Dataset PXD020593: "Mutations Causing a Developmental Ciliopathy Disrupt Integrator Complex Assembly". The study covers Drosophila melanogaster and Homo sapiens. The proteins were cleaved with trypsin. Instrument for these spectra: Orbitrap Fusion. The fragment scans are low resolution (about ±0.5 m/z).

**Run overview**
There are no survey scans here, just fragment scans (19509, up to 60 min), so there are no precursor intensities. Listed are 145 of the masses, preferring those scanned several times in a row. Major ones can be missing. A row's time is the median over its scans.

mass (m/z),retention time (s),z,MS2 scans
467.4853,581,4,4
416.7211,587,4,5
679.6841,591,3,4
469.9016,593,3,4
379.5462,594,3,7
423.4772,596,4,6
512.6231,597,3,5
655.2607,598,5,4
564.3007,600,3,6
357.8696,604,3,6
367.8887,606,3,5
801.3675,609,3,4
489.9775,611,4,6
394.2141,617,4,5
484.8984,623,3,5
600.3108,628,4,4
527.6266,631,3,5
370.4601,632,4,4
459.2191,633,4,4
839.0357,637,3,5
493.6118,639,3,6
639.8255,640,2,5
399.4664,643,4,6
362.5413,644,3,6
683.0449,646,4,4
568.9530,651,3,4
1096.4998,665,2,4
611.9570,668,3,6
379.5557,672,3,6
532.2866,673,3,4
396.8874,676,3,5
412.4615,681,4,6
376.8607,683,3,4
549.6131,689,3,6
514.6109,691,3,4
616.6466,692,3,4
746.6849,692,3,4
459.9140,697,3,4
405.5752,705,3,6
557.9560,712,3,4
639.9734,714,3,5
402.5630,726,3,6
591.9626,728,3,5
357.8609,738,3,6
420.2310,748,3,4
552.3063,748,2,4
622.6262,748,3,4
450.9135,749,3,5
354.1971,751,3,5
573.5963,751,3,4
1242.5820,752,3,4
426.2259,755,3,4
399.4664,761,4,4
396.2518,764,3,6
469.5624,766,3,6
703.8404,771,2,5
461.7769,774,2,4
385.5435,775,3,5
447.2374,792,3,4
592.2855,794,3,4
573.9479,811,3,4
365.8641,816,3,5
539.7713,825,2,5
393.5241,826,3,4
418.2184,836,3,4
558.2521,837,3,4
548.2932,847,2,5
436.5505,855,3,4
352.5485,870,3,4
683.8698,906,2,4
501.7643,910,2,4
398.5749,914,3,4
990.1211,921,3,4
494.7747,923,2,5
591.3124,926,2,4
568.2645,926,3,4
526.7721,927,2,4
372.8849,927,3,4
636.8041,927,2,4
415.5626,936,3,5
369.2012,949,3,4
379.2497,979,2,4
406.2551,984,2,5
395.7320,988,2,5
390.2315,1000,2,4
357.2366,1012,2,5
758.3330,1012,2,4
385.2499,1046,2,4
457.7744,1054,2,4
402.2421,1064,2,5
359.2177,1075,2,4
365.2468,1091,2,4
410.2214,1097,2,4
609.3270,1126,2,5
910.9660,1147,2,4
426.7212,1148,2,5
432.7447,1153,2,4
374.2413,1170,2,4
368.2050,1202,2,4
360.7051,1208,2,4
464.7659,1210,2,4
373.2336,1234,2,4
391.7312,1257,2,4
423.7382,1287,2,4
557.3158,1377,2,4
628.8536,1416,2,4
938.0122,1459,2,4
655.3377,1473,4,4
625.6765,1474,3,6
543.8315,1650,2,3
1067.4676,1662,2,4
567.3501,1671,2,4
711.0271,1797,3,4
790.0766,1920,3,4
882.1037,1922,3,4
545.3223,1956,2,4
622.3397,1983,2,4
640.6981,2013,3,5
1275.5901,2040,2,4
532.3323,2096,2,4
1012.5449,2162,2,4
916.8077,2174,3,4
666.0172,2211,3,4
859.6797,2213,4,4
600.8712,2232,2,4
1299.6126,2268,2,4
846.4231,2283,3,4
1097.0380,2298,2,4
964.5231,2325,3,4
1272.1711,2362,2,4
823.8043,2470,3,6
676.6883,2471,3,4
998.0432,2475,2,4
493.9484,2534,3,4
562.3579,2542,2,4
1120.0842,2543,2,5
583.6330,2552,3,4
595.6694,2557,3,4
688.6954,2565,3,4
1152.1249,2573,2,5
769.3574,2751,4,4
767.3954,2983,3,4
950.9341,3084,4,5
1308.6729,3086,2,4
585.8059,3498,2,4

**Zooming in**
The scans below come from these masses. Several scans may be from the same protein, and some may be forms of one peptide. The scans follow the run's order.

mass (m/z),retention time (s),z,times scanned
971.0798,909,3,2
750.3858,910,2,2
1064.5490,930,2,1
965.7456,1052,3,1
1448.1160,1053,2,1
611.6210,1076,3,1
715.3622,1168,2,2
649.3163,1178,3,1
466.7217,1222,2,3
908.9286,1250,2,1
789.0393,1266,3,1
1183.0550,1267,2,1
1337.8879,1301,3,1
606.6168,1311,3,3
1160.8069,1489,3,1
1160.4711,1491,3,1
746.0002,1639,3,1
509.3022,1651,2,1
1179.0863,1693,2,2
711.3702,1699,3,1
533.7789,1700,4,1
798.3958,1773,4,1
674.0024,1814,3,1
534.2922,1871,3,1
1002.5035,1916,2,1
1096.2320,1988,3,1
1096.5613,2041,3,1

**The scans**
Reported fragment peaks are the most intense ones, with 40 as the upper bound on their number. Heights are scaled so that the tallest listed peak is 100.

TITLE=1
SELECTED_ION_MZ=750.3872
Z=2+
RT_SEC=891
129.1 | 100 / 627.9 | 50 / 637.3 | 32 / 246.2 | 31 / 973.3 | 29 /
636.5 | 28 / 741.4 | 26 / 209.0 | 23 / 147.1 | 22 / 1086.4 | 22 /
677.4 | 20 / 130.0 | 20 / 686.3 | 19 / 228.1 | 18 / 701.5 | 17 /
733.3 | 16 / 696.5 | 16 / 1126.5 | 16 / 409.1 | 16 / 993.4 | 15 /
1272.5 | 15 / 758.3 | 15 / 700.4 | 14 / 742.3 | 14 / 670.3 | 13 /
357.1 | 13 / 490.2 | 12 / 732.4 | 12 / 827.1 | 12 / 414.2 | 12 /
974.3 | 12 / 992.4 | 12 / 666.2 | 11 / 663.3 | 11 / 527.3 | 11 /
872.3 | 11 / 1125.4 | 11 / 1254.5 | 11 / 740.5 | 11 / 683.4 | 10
Ion assignments: 147.1 y1, 246.2 y2, 490.2 y4, 758.3 y6, 872.3 y7, 973.3 y8, 1086.4 y9, 1272.5 y10, 637.3 y10++, 686.3 y11++, 228.1 b2, 414.2 b3, 527.3 b4, 1125.4 b9, 1254.5 b10, 129.1 y1-H2O, 357.1 y3-H2O, 992.4 b8-H2O, 993.4 b8-NH3, 627.9 b10++ or y10-H2O++, 677.4 b11++ or y11-H2O++, 741.4 precursor-H2O++, 974.3 y8 isotope
Call: KVWLTNHMDEVK
Chance of being right: 99%
Protein: DNA topoisomerase 2 (Top2, P15348, Drosophila melanogaster)

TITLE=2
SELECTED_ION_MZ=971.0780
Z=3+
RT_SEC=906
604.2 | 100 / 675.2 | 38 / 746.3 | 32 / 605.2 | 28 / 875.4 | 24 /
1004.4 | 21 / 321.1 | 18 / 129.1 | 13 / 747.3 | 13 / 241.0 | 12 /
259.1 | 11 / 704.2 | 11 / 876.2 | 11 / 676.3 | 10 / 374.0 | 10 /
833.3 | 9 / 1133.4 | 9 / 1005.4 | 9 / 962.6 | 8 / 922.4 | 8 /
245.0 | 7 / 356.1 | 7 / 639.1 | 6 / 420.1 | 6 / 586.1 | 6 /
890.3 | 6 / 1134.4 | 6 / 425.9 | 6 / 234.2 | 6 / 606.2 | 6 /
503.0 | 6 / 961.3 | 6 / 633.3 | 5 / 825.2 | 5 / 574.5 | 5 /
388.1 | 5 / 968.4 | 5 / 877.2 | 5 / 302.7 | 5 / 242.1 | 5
Ion assignments: 234.2 y2, 321.1 y3, 420.1 y4, 604.2 y6, 302.7 y6++, 675.2 y7, 746.3 y8, 374.0 y8++, 875.4 y9, 1004.4 y10, 1133.4 y11, 242.1 b2, 633.3 b5, 704.2 b6, 833.3 b7, 961.3 b8, 825.2 b14++, 890.3 b15++, 129.1 y1-H2O, 586.1 y6-H2O, 605.2 y6 isotope, 747.3 y8 isotope, 876.2 y9 isotope, 1005.4 y10 isotope, 1134.4 y11 isotope
Call: IKM(ox)EDAEQADEEDEEEEEAAPSVSSK
Chance of being right: 99%
Protein: DNA topoisomerase 2 (Top2, P15348, Drosophila melanogaster)

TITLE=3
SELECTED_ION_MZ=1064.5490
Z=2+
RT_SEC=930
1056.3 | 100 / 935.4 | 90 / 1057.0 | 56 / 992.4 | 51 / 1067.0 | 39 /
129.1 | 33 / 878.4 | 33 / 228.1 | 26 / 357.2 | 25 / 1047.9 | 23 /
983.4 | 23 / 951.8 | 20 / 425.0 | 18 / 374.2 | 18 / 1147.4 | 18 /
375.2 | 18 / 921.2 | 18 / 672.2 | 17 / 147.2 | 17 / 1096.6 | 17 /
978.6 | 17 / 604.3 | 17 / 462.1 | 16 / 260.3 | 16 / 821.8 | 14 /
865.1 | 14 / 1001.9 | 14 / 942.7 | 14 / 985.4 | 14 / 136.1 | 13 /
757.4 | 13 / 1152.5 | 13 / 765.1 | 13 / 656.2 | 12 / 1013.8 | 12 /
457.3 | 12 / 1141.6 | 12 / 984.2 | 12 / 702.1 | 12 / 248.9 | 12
Ion assignments: 147.2 y1, 260.3 y2, 374.2 y3, 672.2 y6, 228.1 b2, 357.2 b3, 878.4 b15++, 935.4 b16++, 129.1 y1-H2O, 983.4 y9-H2O
Call: LNEVEEKERAEEQGINLK
Chance of being right: 90%
Protein: DNA topoisomerase 2 (Top2, P15348, Drosophila melanogaster)

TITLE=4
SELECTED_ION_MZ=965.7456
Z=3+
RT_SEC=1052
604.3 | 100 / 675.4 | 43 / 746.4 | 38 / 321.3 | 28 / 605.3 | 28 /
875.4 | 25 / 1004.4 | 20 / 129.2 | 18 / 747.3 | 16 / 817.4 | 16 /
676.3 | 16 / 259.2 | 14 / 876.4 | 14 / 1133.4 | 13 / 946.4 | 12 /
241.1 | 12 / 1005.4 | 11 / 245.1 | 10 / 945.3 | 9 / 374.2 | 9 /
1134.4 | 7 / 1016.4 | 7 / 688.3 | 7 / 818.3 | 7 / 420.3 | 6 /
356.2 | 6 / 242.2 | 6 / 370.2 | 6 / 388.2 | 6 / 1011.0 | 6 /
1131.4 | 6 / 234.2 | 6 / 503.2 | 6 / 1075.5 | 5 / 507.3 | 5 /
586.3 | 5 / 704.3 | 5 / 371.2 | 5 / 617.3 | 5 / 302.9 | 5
Against scan 2, the neutral mass is about 16.00 Da lighter. Recurring here: scan 2's y4, y6, y7, y8, y8++, y9, y10 and y11. Shifted by that mass: scan 2's b5 to 617.3, b6 to 688.3, b8 to 945.3.
Ion assignments: 234.2 y2, 321.3 y3, 420.3 y4, 507.3 y5, 604.3 y6, 675.4 y7, 746.4 y8, 374.2 y8++, 875.4 y9, 1004.4 y10, 1133.4 y11, 617.3 b5, 688.3 b6, 945.3 b8, 1016.4 b9, 1131.4 b10, 946.4 b16++, 1011.0 b17++, 1075.5 b18++, 129.2 y1-H2O, 586.3 y6-H2O, 356.2 b3-NH3, 817.4 b7 or b14++, 605.3 y6 isotope, 676.3 y7 isotope, 747.3 y8 isotope, 876.4 y9 isotope, 1005.4 y10 isotope, 1134.4 y11 isotope
Call: IKMEDAEQADEEDEEEEEAAPSVSSK
Chance of being right: 99%
Protein: DNA topoisomerase 2 (Top2, P15348, Drosophila melanogaster)

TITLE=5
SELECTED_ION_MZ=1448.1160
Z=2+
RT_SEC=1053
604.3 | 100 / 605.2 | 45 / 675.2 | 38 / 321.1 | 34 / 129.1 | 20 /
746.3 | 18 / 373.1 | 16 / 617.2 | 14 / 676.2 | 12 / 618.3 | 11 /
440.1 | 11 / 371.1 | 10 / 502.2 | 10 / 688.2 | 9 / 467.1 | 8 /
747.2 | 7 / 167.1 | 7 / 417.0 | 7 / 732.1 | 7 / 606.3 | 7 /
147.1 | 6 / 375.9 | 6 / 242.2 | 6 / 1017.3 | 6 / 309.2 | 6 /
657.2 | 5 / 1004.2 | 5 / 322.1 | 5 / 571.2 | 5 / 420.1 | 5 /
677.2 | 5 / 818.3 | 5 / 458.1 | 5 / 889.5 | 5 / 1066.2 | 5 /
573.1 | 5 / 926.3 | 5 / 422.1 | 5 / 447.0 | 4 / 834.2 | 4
The same neutral mass as scan 4, at another charge and at about the same time. Shared peaks include that scan's b5, b6, y3, y4, y6, y7 and y8.
Ion assignments: 147.1 y1, 321.1 y3, 420.1 y4, 604.3 y6, 675.2 y7, 746.3 y8, 818.3 y15++, 242.2 b2, 373.1 b3, 502.2 b4, 617.2 b5, 688.2 b6, 129.1 y1-H2O, 605.2 y6 isotope, 676.2 y7 isotope, 747.2 y8 isotope
Call: IKMEDAEQADEEDEEEEEAAPSVSSK
Chance of being right: 99%
Protein: DNA topoisomerase 2 (Top2, P15348, Drosophila melanogaster)

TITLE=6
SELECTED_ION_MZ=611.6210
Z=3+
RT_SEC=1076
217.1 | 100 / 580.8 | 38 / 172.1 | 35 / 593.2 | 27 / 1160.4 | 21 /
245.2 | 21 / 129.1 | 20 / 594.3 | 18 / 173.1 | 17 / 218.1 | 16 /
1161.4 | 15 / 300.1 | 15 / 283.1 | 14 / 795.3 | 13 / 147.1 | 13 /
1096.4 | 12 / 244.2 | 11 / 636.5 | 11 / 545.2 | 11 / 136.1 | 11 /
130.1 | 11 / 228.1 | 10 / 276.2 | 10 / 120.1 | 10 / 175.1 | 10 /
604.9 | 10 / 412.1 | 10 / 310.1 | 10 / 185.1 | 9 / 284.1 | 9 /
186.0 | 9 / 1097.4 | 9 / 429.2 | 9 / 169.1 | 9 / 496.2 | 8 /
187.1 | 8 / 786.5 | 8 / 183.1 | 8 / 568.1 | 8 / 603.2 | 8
Ion assignments: 147.1 y1, 310.1 y2, 496.2 y3, 593.2 y4, 1160.4 y9, 580.8 y9++, 795.3 y13++, 568.1 y14+++, 245.2 b2, 429.2 b8++, 129.1 y1-H2O, 636.5 y10-H2O++, 217.1 a2, 136.1 Imm-Y, 1161.4 y9 isotope
Call: MINGQEPSVM(ox)HPWYK
Chance of being right: 90%
Protein: DNA topoisomerase 2 (Top2, P15348, Drosophila melanogaster)

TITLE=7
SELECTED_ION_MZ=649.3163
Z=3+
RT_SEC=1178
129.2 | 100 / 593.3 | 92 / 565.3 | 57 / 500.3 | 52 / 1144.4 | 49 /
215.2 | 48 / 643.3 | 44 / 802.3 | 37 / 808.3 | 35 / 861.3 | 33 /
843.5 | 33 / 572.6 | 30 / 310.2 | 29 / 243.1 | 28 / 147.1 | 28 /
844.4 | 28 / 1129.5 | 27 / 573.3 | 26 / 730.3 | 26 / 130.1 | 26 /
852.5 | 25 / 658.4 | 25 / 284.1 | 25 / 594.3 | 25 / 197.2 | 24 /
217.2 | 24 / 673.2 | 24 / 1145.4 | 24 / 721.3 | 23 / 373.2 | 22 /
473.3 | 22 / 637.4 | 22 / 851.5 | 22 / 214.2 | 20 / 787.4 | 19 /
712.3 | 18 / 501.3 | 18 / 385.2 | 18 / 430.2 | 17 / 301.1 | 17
Compared with scan 6, the neutral mass is about 113.09 Da heavier. The peaks in common include scan 6's y1, y2 and y4. Moved by the same mass, divided by the ion's charge: scan 6's y9++ to 637.4 (y10++ here).
Ion assignments: 147.1 y1, 310.2 y2, 593.3 y4, 730.3 y5, 861.3 y6, 1144.4 y9, 572.6 y9++, 637.4 y10++, 787.4 y13++, 373.2 b3, 673.2 b6, 802.3 b7, 712.3 y5-H2O, 243.1 b2-NH3, 721.3 y12-NH3++ or y12-H2O++, 643.3 precursor-H2O+++, 594.3 y4 isotope, 1145.4 y9 isotope
Call: KMIN(deam)GQEPSVMHPWYK
Chance of being right: 80%
Alternative assignments: KMINGQ(deam)EPSVMHPWYK (10%)
The peaks do not settle the modification site.
Protein: DNA topoisomerase 2 (Top2, P15348, Drosophila melanogaster)

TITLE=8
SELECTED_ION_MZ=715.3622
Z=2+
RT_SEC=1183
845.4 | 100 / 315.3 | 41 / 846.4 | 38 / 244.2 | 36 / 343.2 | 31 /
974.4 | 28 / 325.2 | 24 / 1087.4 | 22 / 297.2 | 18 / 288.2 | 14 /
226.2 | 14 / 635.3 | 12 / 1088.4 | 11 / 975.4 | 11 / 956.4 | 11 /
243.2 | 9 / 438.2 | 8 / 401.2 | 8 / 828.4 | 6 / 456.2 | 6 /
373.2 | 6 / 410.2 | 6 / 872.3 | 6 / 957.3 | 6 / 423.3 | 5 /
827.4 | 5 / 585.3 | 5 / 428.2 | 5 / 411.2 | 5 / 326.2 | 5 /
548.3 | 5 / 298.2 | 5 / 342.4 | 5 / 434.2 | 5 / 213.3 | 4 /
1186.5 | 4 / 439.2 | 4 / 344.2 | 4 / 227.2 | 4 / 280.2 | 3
Ion assignments: 434.2 y4, 548.3 y5, 635.3 y6, 845.4 y8, 423.3 y8++, 974.4 y9, 1087.4 y10, 1186.5 y11, 244.2 b2, 343.2 b3, 456.2 b4, 585.3 b5, 827.4 y8-H2O, 828.4 y8-NH3, 956.4 y9-H2O, 226.2 b2-H2O, 325.2 b3-H2O, 438.2 b4-H2O, 315.3 a3, 428.2 a4, 846.4 y8 isotope, 975.4 y9 isotope, 1088.4 y10 isotope
Call: ENVLEPLSNGTEK
Chance of being right: 99%
Protein: DNA topoisomerase 2 (Top2, P15348, Drosophila melanogaster)

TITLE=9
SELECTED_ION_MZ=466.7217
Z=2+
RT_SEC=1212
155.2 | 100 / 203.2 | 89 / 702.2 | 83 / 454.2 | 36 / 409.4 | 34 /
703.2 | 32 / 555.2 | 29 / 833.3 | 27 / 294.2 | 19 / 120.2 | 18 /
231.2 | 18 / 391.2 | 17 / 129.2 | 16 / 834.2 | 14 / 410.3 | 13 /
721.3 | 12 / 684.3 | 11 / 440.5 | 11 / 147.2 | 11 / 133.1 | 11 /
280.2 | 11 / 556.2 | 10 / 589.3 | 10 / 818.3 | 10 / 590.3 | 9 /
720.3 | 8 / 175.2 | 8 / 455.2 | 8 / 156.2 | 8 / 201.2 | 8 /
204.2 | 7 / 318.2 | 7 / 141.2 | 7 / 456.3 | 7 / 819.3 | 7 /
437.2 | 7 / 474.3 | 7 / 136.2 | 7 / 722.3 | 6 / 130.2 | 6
Ion assignments: 147.2 y1, 294.2 y2, 454.2 y3, 555.2 y4, 702.2 y5, 833.3 y6, 231.2 b2, 129.2 y1-H2O, 437.2 y3-NH3, 684.3 y5-H2O, 203.2 a2, 120.2 Imm-F, 455.2 y3 isotope, 556.2 y4 isotope, 703.2 y5 isotope, 834.2 y6 isotope
Call: VMFTC(cam)FK
Chance of being right: 99%
Protein: DNA topoisomerase 2 (Top2, P15348, Drosophila melanogaster)

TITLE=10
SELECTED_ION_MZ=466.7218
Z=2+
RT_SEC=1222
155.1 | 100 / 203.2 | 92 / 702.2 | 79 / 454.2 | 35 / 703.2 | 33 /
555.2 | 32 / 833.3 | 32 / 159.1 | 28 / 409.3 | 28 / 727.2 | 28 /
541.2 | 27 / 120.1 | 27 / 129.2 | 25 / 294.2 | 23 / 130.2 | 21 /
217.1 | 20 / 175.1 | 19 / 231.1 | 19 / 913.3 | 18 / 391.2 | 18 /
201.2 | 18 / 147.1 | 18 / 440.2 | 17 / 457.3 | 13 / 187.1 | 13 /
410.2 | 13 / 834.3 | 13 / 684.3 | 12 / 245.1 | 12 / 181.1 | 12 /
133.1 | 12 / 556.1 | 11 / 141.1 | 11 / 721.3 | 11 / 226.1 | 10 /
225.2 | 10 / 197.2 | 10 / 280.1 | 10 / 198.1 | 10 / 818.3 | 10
Same precursor as scan 9 and at about the same time. The peaks in common include that scan's b2, y1, y2, y3, y4, y5 and y6.
Ion assignments: 147.1 y1, 294.2 y2, 454.2 y3, 555.2 y4, 702.2 y5, 833.3 y6, 231.1 b2, 129.2 y1-H2O, 684.3 y5-H2O, 203.2 a2, 120.1 Imm-F, 556.1 y4 isotope, 703.2 y5 isotope, 834.3 y6 isotope
Call: VMFTC(cam)FK
Chance of being right: 99%
Protein: DNA topoisomerase 2 (Top2, P15348, Drosophila melanogaster)

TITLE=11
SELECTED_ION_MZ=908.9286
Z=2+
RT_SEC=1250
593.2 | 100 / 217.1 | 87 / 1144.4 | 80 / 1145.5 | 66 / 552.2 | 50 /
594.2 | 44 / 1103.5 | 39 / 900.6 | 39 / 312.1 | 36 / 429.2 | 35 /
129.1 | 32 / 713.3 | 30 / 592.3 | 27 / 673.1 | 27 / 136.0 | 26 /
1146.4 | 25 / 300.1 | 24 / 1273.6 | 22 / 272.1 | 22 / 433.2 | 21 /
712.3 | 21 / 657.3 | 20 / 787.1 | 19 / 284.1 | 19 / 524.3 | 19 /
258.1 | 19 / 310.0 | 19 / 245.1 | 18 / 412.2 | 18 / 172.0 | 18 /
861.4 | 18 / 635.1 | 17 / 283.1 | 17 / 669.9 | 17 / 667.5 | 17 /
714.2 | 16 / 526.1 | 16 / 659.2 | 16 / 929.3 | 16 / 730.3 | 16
Against scan 6, the neutral mass is about 16.00 Da lighter. Shared peaks include scan 6's b2, y2 and y4. Shifted by that mass, divided by the ion's charge: scan 6's y9 to 1144.4, y13++ to 787.1.
Ion assignments: 310.0 y2, 593.2 y4, 730.3 y5, 861.4 y6, 524.3 y8++, 1144.4 y9, 1273.6 y10, 787.1 y13++, 245.1 b2, 673.1 b6, 129.1 y1-H2O, 712.3 y5-H2O, 713.3 y5-NH3, 526.1 b5-H2O, 217.1 a2, 136.0 Imm-Y, 594.2 y4 isotope, 714.2 y5-NH3 isotope, 1145.5 y9 isotope
Call: MINGQEPSVMHPWYK
Chance of being right: 99%
Protein: DNA topoisomerase 2 (Top2, P15348, Drosophila melanogaster)

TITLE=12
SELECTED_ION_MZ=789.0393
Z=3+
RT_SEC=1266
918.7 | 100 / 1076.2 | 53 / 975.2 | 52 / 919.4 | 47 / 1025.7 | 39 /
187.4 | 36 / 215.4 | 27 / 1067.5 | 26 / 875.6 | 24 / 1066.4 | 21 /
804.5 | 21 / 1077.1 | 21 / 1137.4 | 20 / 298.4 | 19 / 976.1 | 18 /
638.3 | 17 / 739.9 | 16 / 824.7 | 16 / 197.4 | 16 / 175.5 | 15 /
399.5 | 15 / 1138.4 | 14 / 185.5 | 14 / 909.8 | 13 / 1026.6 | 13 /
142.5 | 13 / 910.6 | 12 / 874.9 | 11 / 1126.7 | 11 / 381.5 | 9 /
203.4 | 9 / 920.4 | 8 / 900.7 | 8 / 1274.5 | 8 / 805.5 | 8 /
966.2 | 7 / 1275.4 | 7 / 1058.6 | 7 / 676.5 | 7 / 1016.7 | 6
Ion assignments: 676.5 y5, 804.5 y6, 1066.4 y8, 1137.4 y9, 1274.5 y10, 824.7 y13++, 874.9 y14++, 918.7 y15++, 975.2 y16++, 1025.7 y17++, 1076.2 y18++, 1126.7 y19++, 215.4 b2, 966.2 y16-H2O++, 1016.7 y17-H2O++, 187.4 a2, 805.5 y6 isotope, 1138.4 y9 isotope, 1275.4 y10 isotope
Call: LTTTLSTNQMHAFDQNNC(cam)LR
Chance of being right: 99%
Protein: DNA topoisomerase 2 (Top2, P15348, Drosophila melanogaster)

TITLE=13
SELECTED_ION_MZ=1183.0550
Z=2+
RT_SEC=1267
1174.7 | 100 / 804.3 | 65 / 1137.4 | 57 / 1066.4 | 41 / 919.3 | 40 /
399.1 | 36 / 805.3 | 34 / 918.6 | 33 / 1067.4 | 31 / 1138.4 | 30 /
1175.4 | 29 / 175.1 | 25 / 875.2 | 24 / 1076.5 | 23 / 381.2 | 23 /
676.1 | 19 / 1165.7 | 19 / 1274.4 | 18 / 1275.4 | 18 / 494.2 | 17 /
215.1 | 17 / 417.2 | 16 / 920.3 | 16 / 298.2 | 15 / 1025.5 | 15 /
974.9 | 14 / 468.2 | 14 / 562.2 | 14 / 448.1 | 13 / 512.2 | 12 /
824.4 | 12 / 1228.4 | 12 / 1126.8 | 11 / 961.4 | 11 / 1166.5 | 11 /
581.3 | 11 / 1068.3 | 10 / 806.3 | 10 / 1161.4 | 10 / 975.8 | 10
Same neutral mass as scan 12, at another charge and at about the same time. Recurring here: that scan's y8, y9, y10, y13++, y15++, y16++, y17++ and y18++.
Ion assignments: 175.1 y1, 448.1 y3, 562.2 y4, 804.3 y6, 919.3 y7, 1066.4 y8, 1137.4 y9, 1274.4 y10, 824.4 y13++, 918.6 y15++, 974.9 y16++, 1025.5 y17++, 1076.5 y18++, 215.1 b2, 417.2 b4, 1228.4 b11, 298.2 b3-H2O, 399.1 b4-H2O, 512.2 b5-H2O, 805.3 y6 isotope, 920.3 y7 isotope, 1067.4 y8 isotope, 1138.4 y9 isotope, 1275.4 y10 isotope
Call: LTTTLSTNQMHAFDQNNC(cam)LR
Chance of being right: 99%
Protein: DNA topoisomerase 2 (Top2, P15348, Drosophila melanogaster)

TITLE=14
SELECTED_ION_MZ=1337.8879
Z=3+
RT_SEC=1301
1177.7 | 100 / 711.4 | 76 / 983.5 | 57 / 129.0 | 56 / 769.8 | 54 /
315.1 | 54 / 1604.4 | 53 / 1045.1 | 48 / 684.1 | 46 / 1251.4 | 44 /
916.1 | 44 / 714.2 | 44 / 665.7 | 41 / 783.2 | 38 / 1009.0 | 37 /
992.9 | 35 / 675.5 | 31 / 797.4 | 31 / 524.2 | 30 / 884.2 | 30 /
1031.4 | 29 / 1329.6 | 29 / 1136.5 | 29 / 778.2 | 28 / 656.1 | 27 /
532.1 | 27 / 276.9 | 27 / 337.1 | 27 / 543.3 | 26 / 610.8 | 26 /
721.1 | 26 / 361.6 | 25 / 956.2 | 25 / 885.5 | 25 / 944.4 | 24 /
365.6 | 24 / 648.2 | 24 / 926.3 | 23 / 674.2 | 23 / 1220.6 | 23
Ion assignments: 315.1 y3, 783.2 y7, 648.2 y11++, 684.1 y12++, 1177.7 y23++, 944.4 b17++, 129.0 y1-H2O, 778.2 y15-H3PO4++
Call: KIDYSSLFSDEEEDGGNVGSDDDGNAS(ph)DDDSPKRPAK
Chance of being right: 25%
Alternative assignments: KIDYSSLFSDEEEDGGNVGSDDDGNASDDDS(ph)PKRPAK (20%)
The peaks do not settle the modification site.
Protein: DNA topoisomerase 2 (Top2, P15348, Drosophila melanogaster), if the peptide is right

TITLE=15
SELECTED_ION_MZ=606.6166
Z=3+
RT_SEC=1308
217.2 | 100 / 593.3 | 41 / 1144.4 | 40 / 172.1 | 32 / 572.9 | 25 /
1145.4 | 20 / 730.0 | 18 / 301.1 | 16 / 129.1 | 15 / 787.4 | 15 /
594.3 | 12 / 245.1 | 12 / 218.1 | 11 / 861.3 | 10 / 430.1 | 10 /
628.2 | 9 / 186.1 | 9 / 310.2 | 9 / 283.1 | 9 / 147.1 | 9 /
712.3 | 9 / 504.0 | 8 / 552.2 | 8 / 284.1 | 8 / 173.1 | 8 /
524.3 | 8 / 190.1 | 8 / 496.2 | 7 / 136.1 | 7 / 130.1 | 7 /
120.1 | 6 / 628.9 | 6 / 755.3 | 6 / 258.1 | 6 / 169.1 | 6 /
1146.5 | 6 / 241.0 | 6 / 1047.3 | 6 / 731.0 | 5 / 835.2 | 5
Compared with scan 11, this peptide measures about 0.99 Da heavier. The peaks in common include scan 11's b2, y2, y4, y6, y8++, y9 and y13++.
Ion assignments: 147.1 y1, 310.2 y2, 496.2 y3, 593.3 y4, 861.3 y6, 1047.3 y8, 524.3 y8++, 1144.4 y9, 572.9 y9++, 730.0 y12++, 787.4 y13++, 245.1 b2, 430.1 b8++, 755.3 b13++, 129.1 y1-H2O, 712.3 y5-H2O, 628.2 y10-H2O++, 217.2 a2, 136.1 Imm-Y, 594.3 y4 isotope, 1145.4 y9 isotope
Call: MIN(deam)GQEPSVMHPWYK
Chance of being right: 90%
Protein: DNA topoisomerase 2 (Top2, P15348, Drosophila melanogaster)

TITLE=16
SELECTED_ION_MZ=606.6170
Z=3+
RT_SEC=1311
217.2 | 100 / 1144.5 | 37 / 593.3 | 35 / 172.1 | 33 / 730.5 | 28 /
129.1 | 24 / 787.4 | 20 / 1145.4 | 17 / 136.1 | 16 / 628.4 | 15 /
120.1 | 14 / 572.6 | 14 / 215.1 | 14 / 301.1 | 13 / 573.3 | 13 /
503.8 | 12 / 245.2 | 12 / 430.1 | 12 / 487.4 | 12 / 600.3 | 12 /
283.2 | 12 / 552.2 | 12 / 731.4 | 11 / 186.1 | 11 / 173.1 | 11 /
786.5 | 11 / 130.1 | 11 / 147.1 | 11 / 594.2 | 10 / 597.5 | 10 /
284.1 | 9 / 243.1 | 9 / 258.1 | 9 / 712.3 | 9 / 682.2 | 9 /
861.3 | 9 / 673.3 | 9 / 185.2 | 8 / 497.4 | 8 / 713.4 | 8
Same precursor as scan 15 and at about the same time. Shared peaks include that scan's b2, b8++, y1, y4, y6, y9, y9++ and y13++.
Ion assignments: 147.1 y1, 593.3 y4, 730.5 y5, 861.3 y6, 1144.5 y9, 573.3 y9++, 787.4 y13++, 245.2 b2, 430.1 b8++, 129.1 y1-H2O, 712.3 y5-H2O, 628.4 y10-H2O++, 217.2 a2, 136.1 Imm-Y, 594.2 y4 isotope, 731.4 y5 isotope, 1145.4 y9 isotope
Call: MIN(deam)GQEPSVMHPWYK
Chance of being right: 65%
Protein: DNA topoisomerase 2 (Top2, P15348, Drosophila melanogaster), if the peptide is right

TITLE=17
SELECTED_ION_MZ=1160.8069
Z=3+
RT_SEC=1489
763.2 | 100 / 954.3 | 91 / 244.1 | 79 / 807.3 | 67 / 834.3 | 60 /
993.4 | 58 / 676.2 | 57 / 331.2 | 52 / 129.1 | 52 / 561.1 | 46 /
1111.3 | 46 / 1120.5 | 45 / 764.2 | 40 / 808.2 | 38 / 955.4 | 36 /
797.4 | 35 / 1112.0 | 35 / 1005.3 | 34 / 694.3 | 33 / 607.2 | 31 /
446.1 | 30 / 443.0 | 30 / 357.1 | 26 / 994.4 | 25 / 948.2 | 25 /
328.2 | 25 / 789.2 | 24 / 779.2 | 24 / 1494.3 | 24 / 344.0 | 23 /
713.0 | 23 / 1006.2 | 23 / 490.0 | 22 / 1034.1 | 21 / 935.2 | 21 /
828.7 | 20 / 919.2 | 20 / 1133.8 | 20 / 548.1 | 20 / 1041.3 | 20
Ion assignments: 244.1 y2, 331.2 y3, 446.1 y4, 561.1 y5, 676.2 y6, 763.2 y7, 834.3 y8, 948.2 y9, 1005.3 y10, 1120.5 y11, 1494.3 y15, 797.4 y16++, 357.1 b3, 607.2 b5, 694.3 b6, 807.3 b7, 954.3 b8, 993.4 b18++, 779.2 a7, 789.2 b7-H2O or y16-NH3++, 935.2 b17-NH3++ or b17-H2O++, 764.2 y7 isotope, 808.2 b7 isotope, 955.4 b8 isotope, 1006.2 y10 isotope
Call: KIDYSSLFSDEEEDGGNVGSDDDGNASDDDSPK with an M+1 precursor
Chance of being right: 99%
Protein: DNA topoisomerase 2 (Top2, P15348, Drosophila melanogaster)

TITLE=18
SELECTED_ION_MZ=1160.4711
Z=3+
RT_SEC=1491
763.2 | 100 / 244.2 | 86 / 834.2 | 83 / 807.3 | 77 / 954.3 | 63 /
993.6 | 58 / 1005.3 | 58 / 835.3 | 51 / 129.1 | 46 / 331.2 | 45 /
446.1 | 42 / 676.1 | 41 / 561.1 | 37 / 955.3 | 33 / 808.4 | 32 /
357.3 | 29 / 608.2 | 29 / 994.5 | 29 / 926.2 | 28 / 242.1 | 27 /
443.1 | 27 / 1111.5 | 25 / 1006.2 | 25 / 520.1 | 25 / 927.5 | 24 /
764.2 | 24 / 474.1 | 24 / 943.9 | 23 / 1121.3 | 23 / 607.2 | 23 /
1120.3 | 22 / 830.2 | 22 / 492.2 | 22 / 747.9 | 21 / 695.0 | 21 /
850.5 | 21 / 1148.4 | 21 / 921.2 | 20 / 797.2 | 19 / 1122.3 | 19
Ion assignments: 244.2 y2, 331.2 y3, 446.1 y4, 561.1 y5, 676.1 y6, 763.2 y7, 834.2 y8, 1005.3 y10, 1120.3 y11, 747.9 y15++, 797.2 y16++, 242.1 b2, 520.1 b4, 607.2 b5, 807.3 b7, 954.3 b8, 830.2 b14++, 943.9 b17++, 993.6 b18++, 129.1 y1-H2O, 492.2 a4, 764.2 y7 isotope, 808.4 b7 isotope, 835.3 y8 isotope, 955.3 b8 isotope, 1006.2 y10 isotope
Call: KIDYSSLFSDEEEDGGNVGSDDDGNASDDDSPK
Chance of being right: 99%
Protein: DNA topoisomerase 2 (Top2, P15348, Drosophila melanogaster)

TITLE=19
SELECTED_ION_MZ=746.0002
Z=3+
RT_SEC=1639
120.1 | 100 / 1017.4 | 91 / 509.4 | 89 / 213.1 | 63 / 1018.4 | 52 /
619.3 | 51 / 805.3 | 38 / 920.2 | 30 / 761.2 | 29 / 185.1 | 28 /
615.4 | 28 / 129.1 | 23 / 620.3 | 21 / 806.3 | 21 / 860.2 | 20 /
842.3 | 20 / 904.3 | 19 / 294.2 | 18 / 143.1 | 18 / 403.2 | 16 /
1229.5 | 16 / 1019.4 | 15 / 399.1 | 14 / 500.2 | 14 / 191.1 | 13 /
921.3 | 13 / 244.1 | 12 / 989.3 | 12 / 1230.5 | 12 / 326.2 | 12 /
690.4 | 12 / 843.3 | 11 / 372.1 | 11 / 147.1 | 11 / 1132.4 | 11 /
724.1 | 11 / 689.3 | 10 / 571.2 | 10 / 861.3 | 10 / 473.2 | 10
Ion assignments: 147.1 y1, 294.2 y2, 619.3 y5, 805.3 y7, 403.2 y7++, 920.2 y8, 1017.4 y9, 509.4 y9++, 1132.4 y10, 1229.5 y11, 615.4 y11++, 689.3 y12++, 761.2 b10, 860.2 b11, 571.2 b8-H2O, 842.3 b11-H2O, 989.3 b12-H2O, 500.2 b7-H2O or y9-H2O++, 120.1 Imm-F, 620.3 y5 isotope, 806.3 y7 isotope, 843.3 b11-H2O isotope, 861.3 b11 isotope, 921.3 y8 isotope, 1018.4 y9 isotope, 1230.5 y11 isotope
Call: SMGGGAGAGDVFPDPDGEPVEFK
Chance of being right: 90%
Protein: DNA topoisomerase 2 (Top2, P15348, Drosophila melanogaster)

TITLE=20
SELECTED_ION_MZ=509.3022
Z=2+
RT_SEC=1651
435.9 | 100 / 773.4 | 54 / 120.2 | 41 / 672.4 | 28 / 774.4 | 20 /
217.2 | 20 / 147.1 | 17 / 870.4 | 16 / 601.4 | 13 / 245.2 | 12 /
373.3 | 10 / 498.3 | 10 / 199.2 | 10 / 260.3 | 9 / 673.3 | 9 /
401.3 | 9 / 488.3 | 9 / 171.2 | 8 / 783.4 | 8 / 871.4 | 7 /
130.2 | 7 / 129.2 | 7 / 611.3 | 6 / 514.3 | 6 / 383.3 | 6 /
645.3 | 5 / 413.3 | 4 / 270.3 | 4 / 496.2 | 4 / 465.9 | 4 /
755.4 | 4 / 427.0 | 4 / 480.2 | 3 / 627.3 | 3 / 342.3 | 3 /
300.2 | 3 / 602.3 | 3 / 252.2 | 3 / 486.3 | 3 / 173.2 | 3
Ion assignments: 147.1 y1, 260.3 y2, 373.3 y3, 488.3 y4, 601.4 y5, 672.4 y6, 773.4 y7, 870.4 y8, 435.9 y8++, 245.2 b2, 645.3 b6, 129.2 y1-H2O, 130.2 y1-NH3, 755.4 y7-H2O, 627.3 b6-H2O, 217.2 a2, 602.3 y5 isotope, 673.3 y6 isotope, 774.4 y7 isotope
Call: FPTAIDILK
Chance of being right: 99%
Protein: DNA topoisomerase 2 (Top2, P15348, Drosophila melanogaster)

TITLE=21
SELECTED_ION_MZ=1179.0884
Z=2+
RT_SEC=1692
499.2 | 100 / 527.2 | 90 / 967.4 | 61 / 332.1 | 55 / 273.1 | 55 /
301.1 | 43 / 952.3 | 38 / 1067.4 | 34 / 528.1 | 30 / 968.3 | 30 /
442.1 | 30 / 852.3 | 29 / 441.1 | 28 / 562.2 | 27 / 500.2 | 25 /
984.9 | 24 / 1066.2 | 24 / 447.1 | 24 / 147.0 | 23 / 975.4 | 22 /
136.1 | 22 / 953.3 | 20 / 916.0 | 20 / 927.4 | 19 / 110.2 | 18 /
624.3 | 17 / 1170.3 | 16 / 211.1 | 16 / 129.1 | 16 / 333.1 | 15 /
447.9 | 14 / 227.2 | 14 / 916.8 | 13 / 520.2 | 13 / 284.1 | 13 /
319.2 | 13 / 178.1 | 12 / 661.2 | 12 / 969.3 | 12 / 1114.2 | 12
Ion assignments: 147.0 y1, 332.1 y3, 447.1 y4, 562.2 y5, 661.2 y6, 952.3 y8, 1067.4 y9, 916.0 y16++, 984.9 y17++, 1066.2 y18++, 227.2 b2, 527.2 b4, 624.3 b5, 852.3 b7, 967.4 b8, 129.1 y1-H2O, 975.4 y17-H2O++, 499.2 a4, 1170.3 precursor-H2O++, 136.1 Imm-Y, 528.1 b4 isotope, 953.3 y8 isotope, 968.3 b8 isotope
Call: LIYHPLDDPLLDYQVDDGQK
Chance of being right: 99%
Protein: DNA topoisomerase 2 (Top2, P15348, Drosophila melanogaster)

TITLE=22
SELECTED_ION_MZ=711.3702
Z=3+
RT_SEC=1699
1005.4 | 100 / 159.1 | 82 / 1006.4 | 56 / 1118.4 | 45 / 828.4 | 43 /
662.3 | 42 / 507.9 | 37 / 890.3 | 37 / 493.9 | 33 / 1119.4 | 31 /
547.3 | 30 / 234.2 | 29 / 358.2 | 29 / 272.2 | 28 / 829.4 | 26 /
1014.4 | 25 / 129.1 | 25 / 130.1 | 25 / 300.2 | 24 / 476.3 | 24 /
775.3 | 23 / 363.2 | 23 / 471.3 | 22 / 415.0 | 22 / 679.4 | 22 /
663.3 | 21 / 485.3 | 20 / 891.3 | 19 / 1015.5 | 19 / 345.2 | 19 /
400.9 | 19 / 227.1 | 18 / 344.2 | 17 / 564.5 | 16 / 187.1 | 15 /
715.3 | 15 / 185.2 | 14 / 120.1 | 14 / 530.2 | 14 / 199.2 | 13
Ion assignments: 234.2 y2, 363.2 y3, 476.3 y4, 547.3 y5, 662.3 y6, 775.3 y7, 890.3 y8, 1005.4 y9, 1118.4 y10, 358.2 b3, 715.3 b6, 828.4 b7, 1014.4 b8, 507.9 b8++, 564.5 b9++, 679.4 b11++, 530.2 y5-NH3, 129.1 b2++ or y1-H2O, 415.0 b7++ or b10+++, 159.1 Imm-W, 663.3 y6 isotope, 829.4 b7 isotope, 891.3 y8 isotope, 1006.4 y9 isotope, 1015.5 b8 isotope, 1119.4 y10 isotope
Call: KKTPEMLWLDDLDALESK
Chance of being right: 99%
Protein: DNA topoisomerase 2 (Top2, P15348, Drosophila melanogaster)

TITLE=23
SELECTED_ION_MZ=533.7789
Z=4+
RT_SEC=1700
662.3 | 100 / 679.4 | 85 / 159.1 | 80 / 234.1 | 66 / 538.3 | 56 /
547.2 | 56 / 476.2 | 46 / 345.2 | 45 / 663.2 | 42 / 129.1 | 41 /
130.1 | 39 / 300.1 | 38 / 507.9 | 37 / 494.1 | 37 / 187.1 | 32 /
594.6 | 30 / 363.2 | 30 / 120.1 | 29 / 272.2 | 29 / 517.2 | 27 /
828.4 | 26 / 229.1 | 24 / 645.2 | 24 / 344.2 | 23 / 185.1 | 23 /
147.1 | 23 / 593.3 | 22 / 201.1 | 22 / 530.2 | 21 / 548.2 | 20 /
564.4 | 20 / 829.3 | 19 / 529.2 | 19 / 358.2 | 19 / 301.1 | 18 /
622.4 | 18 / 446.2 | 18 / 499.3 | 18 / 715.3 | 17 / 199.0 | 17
Same neutral mass as scan 22, in a different charge state and at about the same time. The peaks in common include that scan's b8++, b9++, b11++, y2, y3, y4, y5 and y6.
Ion assignments: 147.1 y1, 234.1 y2, 363.2 y3, 476.2 y4, 547.2 y5, 662.3 y6, 358.2 b3, 715.3 b6, 828.4 b7, 507.9 b8++, 564.4 b9++, 679.4 b11++, 530.2 y5-NH3, 645.2 y6-NH3, 229.1 a2, 129.1 b2++ or y1-H2O, 159.1 Imm-W, 548.2 y5 isotope, 663.2 y6 isotope
Call: KKTPEMLWLDDLDALESK
Chance of being right: 99%
Protein: DNA topoisomerase 2 (Top2, P15348, Drosophila melanogaster)

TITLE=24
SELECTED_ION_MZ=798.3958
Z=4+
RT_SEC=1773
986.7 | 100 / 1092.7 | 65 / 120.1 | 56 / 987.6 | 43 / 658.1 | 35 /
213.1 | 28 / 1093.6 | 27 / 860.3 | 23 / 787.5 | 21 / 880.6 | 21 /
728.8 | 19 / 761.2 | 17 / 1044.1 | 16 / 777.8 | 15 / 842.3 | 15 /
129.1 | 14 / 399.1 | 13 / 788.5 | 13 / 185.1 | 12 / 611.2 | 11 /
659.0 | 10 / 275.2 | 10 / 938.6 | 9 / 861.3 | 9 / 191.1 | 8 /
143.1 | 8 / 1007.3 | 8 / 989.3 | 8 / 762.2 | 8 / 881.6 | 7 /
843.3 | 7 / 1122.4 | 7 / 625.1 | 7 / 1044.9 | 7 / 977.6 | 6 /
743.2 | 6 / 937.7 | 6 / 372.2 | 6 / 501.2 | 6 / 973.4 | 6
Against scan 19, this peptide measures about 954.58 Da heavier. Shared peaks include scan 19's b10. Moved by the same mass, divided by the ion's charge: scan 19's y7++ to 880.6 (y15++ here), y9++ to 986.7 (y17++ here), y11++ to 1092.7 (y19++ here).
Ion assignments: 275.2 y2, 501.2 y4, 973.4 y8, 625.1 y10++, 787.5 y13++, 880.6 y15++, 986.7 y17++, 658.1 y17+++, 1044.1 y18++, 1092.7 y19++, 728.8 y19+++, 777.8 y20+++, 761.2 b10, 1007.3 b12, 129.1 y1-H2O, 977.6 y17-H2O++, 372.2 b5-H2O, 743.2 b10-H2O, 989.3 b12-H2O, 191.1 a2, 842.3 b11-H2O or y7-H2O, 860.3 b11 or y7, 120.1 Imm-F, 762.2 b10 isotope
Call: SMGGGAGAGDVFPDPDGEPVEFKITEEIIKK
Chance of being right: 90%
Protein: DNA topoisomerase 2 (Top2, P15348, Drosophila melanogaster)

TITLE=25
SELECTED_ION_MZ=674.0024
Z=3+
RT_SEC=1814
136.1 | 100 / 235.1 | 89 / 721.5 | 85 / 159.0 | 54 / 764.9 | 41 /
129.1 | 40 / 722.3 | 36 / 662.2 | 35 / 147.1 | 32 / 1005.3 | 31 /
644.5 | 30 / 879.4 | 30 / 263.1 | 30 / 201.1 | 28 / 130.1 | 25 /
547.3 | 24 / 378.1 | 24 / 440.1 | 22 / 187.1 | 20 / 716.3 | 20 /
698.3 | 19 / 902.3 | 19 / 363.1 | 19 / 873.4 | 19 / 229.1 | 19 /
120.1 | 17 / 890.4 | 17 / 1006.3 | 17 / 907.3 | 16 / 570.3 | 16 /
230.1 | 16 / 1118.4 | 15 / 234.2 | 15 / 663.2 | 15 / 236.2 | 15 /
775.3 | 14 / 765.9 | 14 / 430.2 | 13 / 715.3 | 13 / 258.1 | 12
Relative to scan 23, this peptide measures about 112.10 Da lighter. Shared peaks include that scan's y1, y2, y3, y5 and y6. Shifted by that mass: scan 23's b7 to 716.3 (b6 here).
Ion assignments: 147.1 y1, 234.2 y2, 363.1 y3, 547.3 y5, 662.2 y6, 775.3 y7, 890.4 y8, 1005.3 y9, 1118.4 y10, 229.1 b4++, 716.3 b6, 902.3 b7, 129.1 y1-H2O, 698.3 b6-H2O, 159.0 Imm-W, 663.2 y6 isotope, 1006.3 y9 isotope
Call: KTPEM(ox)LWLDDLDALESK
Chance of being right: 99%
Protein: DNA topoisomerase 2 (Top2, P15348, Drosophila melanogaster)

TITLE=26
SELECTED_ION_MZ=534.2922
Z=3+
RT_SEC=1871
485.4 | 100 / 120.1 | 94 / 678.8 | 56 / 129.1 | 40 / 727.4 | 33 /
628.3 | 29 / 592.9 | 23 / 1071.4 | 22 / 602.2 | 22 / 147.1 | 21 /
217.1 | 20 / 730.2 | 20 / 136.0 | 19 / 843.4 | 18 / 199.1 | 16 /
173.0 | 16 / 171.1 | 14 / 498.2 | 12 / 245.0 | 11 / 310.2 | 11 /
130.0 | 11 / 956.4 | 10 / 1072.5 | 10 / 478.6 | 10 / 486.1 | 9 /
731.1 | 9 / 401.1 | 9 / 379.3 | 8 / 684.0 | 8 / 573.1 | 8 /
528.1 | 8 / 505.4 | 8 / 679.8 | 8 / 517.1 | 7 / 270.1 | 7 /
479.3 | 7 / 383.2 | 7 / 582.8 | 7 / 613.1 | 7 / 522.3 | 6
Relative to scan 20, this peptide measures about 583.26 Da heavier. Recurring here: scan 20's b2 and y1. Moved by the same mass, divided by the ion's charge: that scan's y2 to 843.4 (y6 here), y3 to 956.4 (y7 here), y4 to 1071.4 (y8 here), y8++ to 727.4 (y12++ here).
Ion assignments: 147.1 y1, 310.2 y2, 602.2 y4, 730.2 y5, 843.4 y6, 956.4 y7, 478.6 y7++, 1071.4 y8, 592.9 y9++, 628.3 y10++, 678.8 y11++, 727.4 y12++, 485.4 y12+++, 245.0 b2, 129.1 y1-H2O, 217.1 a2, 120.1 Imm-F, 136.0 Imm-Y, 731.1 y5 isotope, 1072.5 y8 isotope
Call: FPTAIDILKEYYK
Chance of being right: 99%
Protein: DNA topoisomerase 2 (Top2, P15348, Drosophila melanogaster)

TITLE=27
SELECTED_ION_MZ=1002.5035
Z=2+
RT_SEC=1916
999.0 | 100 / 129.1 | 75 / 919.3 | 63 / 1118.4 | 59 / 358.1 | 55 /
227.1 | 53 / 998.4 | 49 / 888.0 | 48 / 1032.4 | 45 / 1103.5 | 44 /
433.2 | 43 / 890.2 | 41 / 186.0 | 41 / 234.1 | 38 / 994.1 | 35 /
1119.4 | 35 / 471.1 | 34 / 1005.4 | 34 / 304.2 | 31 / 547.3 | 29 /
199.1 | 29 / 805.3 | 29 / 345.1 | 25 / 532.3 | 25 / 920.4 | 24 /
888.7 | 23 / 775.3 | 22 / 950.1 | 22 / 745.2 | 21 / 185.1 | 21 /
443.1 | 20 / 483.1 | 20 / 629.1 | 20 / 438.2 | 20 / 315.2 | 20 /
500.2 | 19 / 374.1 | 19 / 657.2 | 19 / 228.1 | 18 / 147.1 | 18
Against scan 25, this peptide measures about 15.99 Da lighter. Recurring here: scan 25's y1, y2, y5, y7, y8, y9 and y10.
Ion assignments: 147.1 y1, 234.1 y2, 547.3 y5, 775.3 y7, 890.2 y8, 1005.4 y9, 1118.4 y10, 888.0 y15++, 500.2 b8++, 129.1 y1-H2O, 345.1 y3-H2O, 438.2 b4-H2O, 1119.4 y10 isotope
Call: KTPEMLWLDDLDALESK
Chance of being right: 99%
Protein: DNA topoisomerase 2 (Top2, P15348, Drosophila melanogaster)

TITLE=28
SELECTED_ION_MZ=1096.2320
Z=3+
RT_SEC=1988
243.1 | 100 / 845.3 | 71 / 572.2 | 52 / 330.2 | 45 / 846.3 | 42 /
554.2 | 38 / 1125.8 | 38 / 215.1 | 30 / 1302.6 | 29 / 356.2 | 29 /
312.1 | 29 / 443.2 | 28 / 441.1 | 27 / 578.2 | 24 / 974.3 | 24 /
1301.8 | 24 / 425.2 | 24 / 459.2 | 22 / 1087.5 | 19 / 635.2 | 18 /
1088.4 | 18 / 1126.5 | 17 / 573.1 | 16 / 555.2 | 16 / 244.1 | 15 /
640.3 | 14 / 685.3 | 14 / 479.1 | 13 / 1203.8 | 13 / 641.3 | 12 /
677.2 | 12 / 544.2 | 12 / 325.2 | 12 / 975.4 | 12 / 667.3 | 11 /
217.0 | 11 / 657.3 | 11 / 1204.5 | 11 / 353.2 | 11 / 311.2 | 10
Compared with scan 8, this peptide measures about 1856.96 Da heavier. Recurring here: that scan's y6, y8, y9 and y10.
Ion assignments: 635.2 y6, 845.3 y8, 974.3 y9, 1087.5 y10, 1125.8 y19++, 1203.8 y21++, 1301.8 y23++, 243.1 b2, 356.2 b3, 443.2 b4, 572.2 b5, 685.3 b6, 425.2 b4-H2O, 554.2 b5-H2O, 667.3 b6-H2O, 215.1 a2, 657.3 a6, 544.2 a5 or y10++, 555.2 b5-H2O isotope, 573.1 b5 isotope, 846.3 y8 isotope, 975.4 y9 isotope
Call: LEISELPVGVWTQNYKENVLEPLSNGTEK
Chance of being right: 90%
Protein: DNA topoisomerase 2 (Top2, P15348, Drosophila melanogaster)

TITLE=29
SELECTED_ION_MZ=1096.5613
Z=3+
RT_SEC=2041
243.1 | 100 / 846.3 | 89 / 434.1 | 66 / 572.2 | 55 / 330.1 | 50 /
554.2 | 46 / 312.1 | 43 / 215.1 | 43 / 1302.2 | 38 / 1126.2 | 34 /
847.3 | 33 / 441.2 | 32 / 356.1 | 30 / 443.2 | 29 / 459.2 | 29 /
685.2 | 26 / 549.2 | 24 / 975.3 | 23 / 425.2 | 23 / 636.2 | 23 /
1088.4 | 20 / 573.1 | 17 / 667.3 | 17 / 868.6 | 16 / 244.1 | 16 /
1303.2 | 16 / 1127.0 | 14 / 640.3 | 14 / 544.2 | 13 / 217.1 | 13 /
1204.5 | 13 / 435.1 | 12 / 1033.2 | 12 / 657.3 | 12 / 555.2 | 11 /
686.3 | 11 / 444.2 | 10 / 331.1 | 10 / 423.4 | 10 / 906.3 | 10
Against scan 28, this peptide measures about 0.99 Da heavier. Shared peaks include that scan's b2, b3, b4, b5, b6, y19++ and y23++.
Ion assignments: 434.1 y4, 549.2 y5, 636.2 y6, 846.3 y8, 975.3 y9, 1088.4 y10, 1033.2 y18++, 1126.2 y19++, 1204.5 y21++, 1302.2 y23++, 868.6 y23+++, 906.3 y24+++, 243.1 b2, 356.1 b3, 443.2 b4, 572.2 b5, 685.2 b6, 441.2 b8++, 425.2 b4-H2O, 554.2 b5-H2O, 667.3 b6-H2O, 215.1 a2, 544.2 a5, 657.3 a6, 435.1 y4 isotope, 444.2 b4 isotope, 555.2 b5-H2O isotope, 573.1 b5 isotope, 686.3 b6 isotope, 847.3 y8 isotope
Call: LEISELPVGVWTQNYKENVLEPLSN(deam)GTEK
Chance of being right: 95%
Protein: DNA topoisomerase 2 (Top2, P15348, Drosophila melanogaster)

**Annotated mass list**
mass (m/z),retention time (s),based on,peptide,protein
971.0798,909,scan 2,IKM(ox)EDAEQADEEDEEEEEAAPSVSSK,Top2
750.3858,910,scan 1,KVWLTNHMDEVK,Top2
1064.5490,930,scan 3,LNEVEEKERAEEQGINLK,Top2
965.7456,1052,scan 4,IKMEDAEQADEEDEEEEEAAPSVSSK,Top2
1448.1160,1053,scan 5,IKMEDAEQADEEDEEEEEAAPSVSSK,Top2
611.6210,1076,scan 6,MINGQEPSVM(ox)HPWYK,Top2
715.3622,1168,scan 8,ENVLEPLSNGTEK,Top2
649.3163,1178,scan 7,KMIN(deam)GQEPSVMHPWYK (site uncertain),Top2
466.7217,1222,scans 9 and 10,VMFTC(cam)FK,Top2
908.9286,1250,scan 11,MINGQEPSVMHPWYK,Top2
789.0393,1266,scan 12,LTTTLSTNQMHAFDQNNC(cam)LR,Top2
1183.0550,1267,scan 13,LTTTLSTNQMHAFDQNNC(cam)LR,Top2
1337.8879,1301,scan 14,KIDYSSLFSDEEEDGGNVGSDDDGNAS(ph)DDDSPKRPAK (only a guess),"Top2, if the peptide is right"
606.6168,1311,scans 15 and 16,MIN(deam)GQEPSVMHPWYK,Top2
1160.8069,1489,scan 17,KIDYSSLFSDEEEDGGNVGSDDDGNASDDDSPK with an M+1 precursor,Top2
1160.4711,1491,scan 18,KIDYSSLFSDEEEDGGNVGSDDDGNASDDDSPK,Top2
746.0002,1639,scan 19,SMGGGAGAGDVFPDPDGEPVEFK,Top2
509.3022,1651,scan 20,FPTAIDILK,Top2
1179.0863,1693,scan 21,LIYHPLDDPLLDYQVDDGQK,Top2
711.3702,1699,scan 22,KKTPEMLWLDDLDALESK,Top2
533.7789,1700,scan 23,KKTPEMLWLDDLDALESK,Top2
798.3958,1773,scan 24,SMGGGAGAGDVFPDPDGEPVEFKITEEIIKK,Top2
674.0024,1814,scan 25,KTPEM(ox)LWLDDLDALESK,Top2
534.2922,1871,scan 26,FPTAIDILKEYYK,Top2
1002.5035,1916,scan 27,KTPEMLWLDDLDALESK,Top2
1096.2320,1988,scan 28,LEISELPVGVWTQNYKENVLEPLSNGTEK,Top2
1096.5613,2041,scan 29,LEISELPVGVWTQNYKENVLEPLSN(deam)GTEK,Top2

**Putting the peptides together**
- Scans 1, 2, 3, 4, 5, 6, 7, 8, 9, 10, 11, 12, 13, 15, 17, 18, 19, 20, 21, 22, 23, 24, 25, 26, 27, 28 and 29: 17 peptides of DNA topoisomerase 2 (Top2, P15348, Drosophila melanogaster). These scans cover residues 642-653, 709-715, 796-815, 858-873, 901-929, 973-992, 994-1006, 1076-1101, 1158-1193, 1213-1243 and 1366-1398 of its 1447 residues. Scans 14 and 16 may belong here too.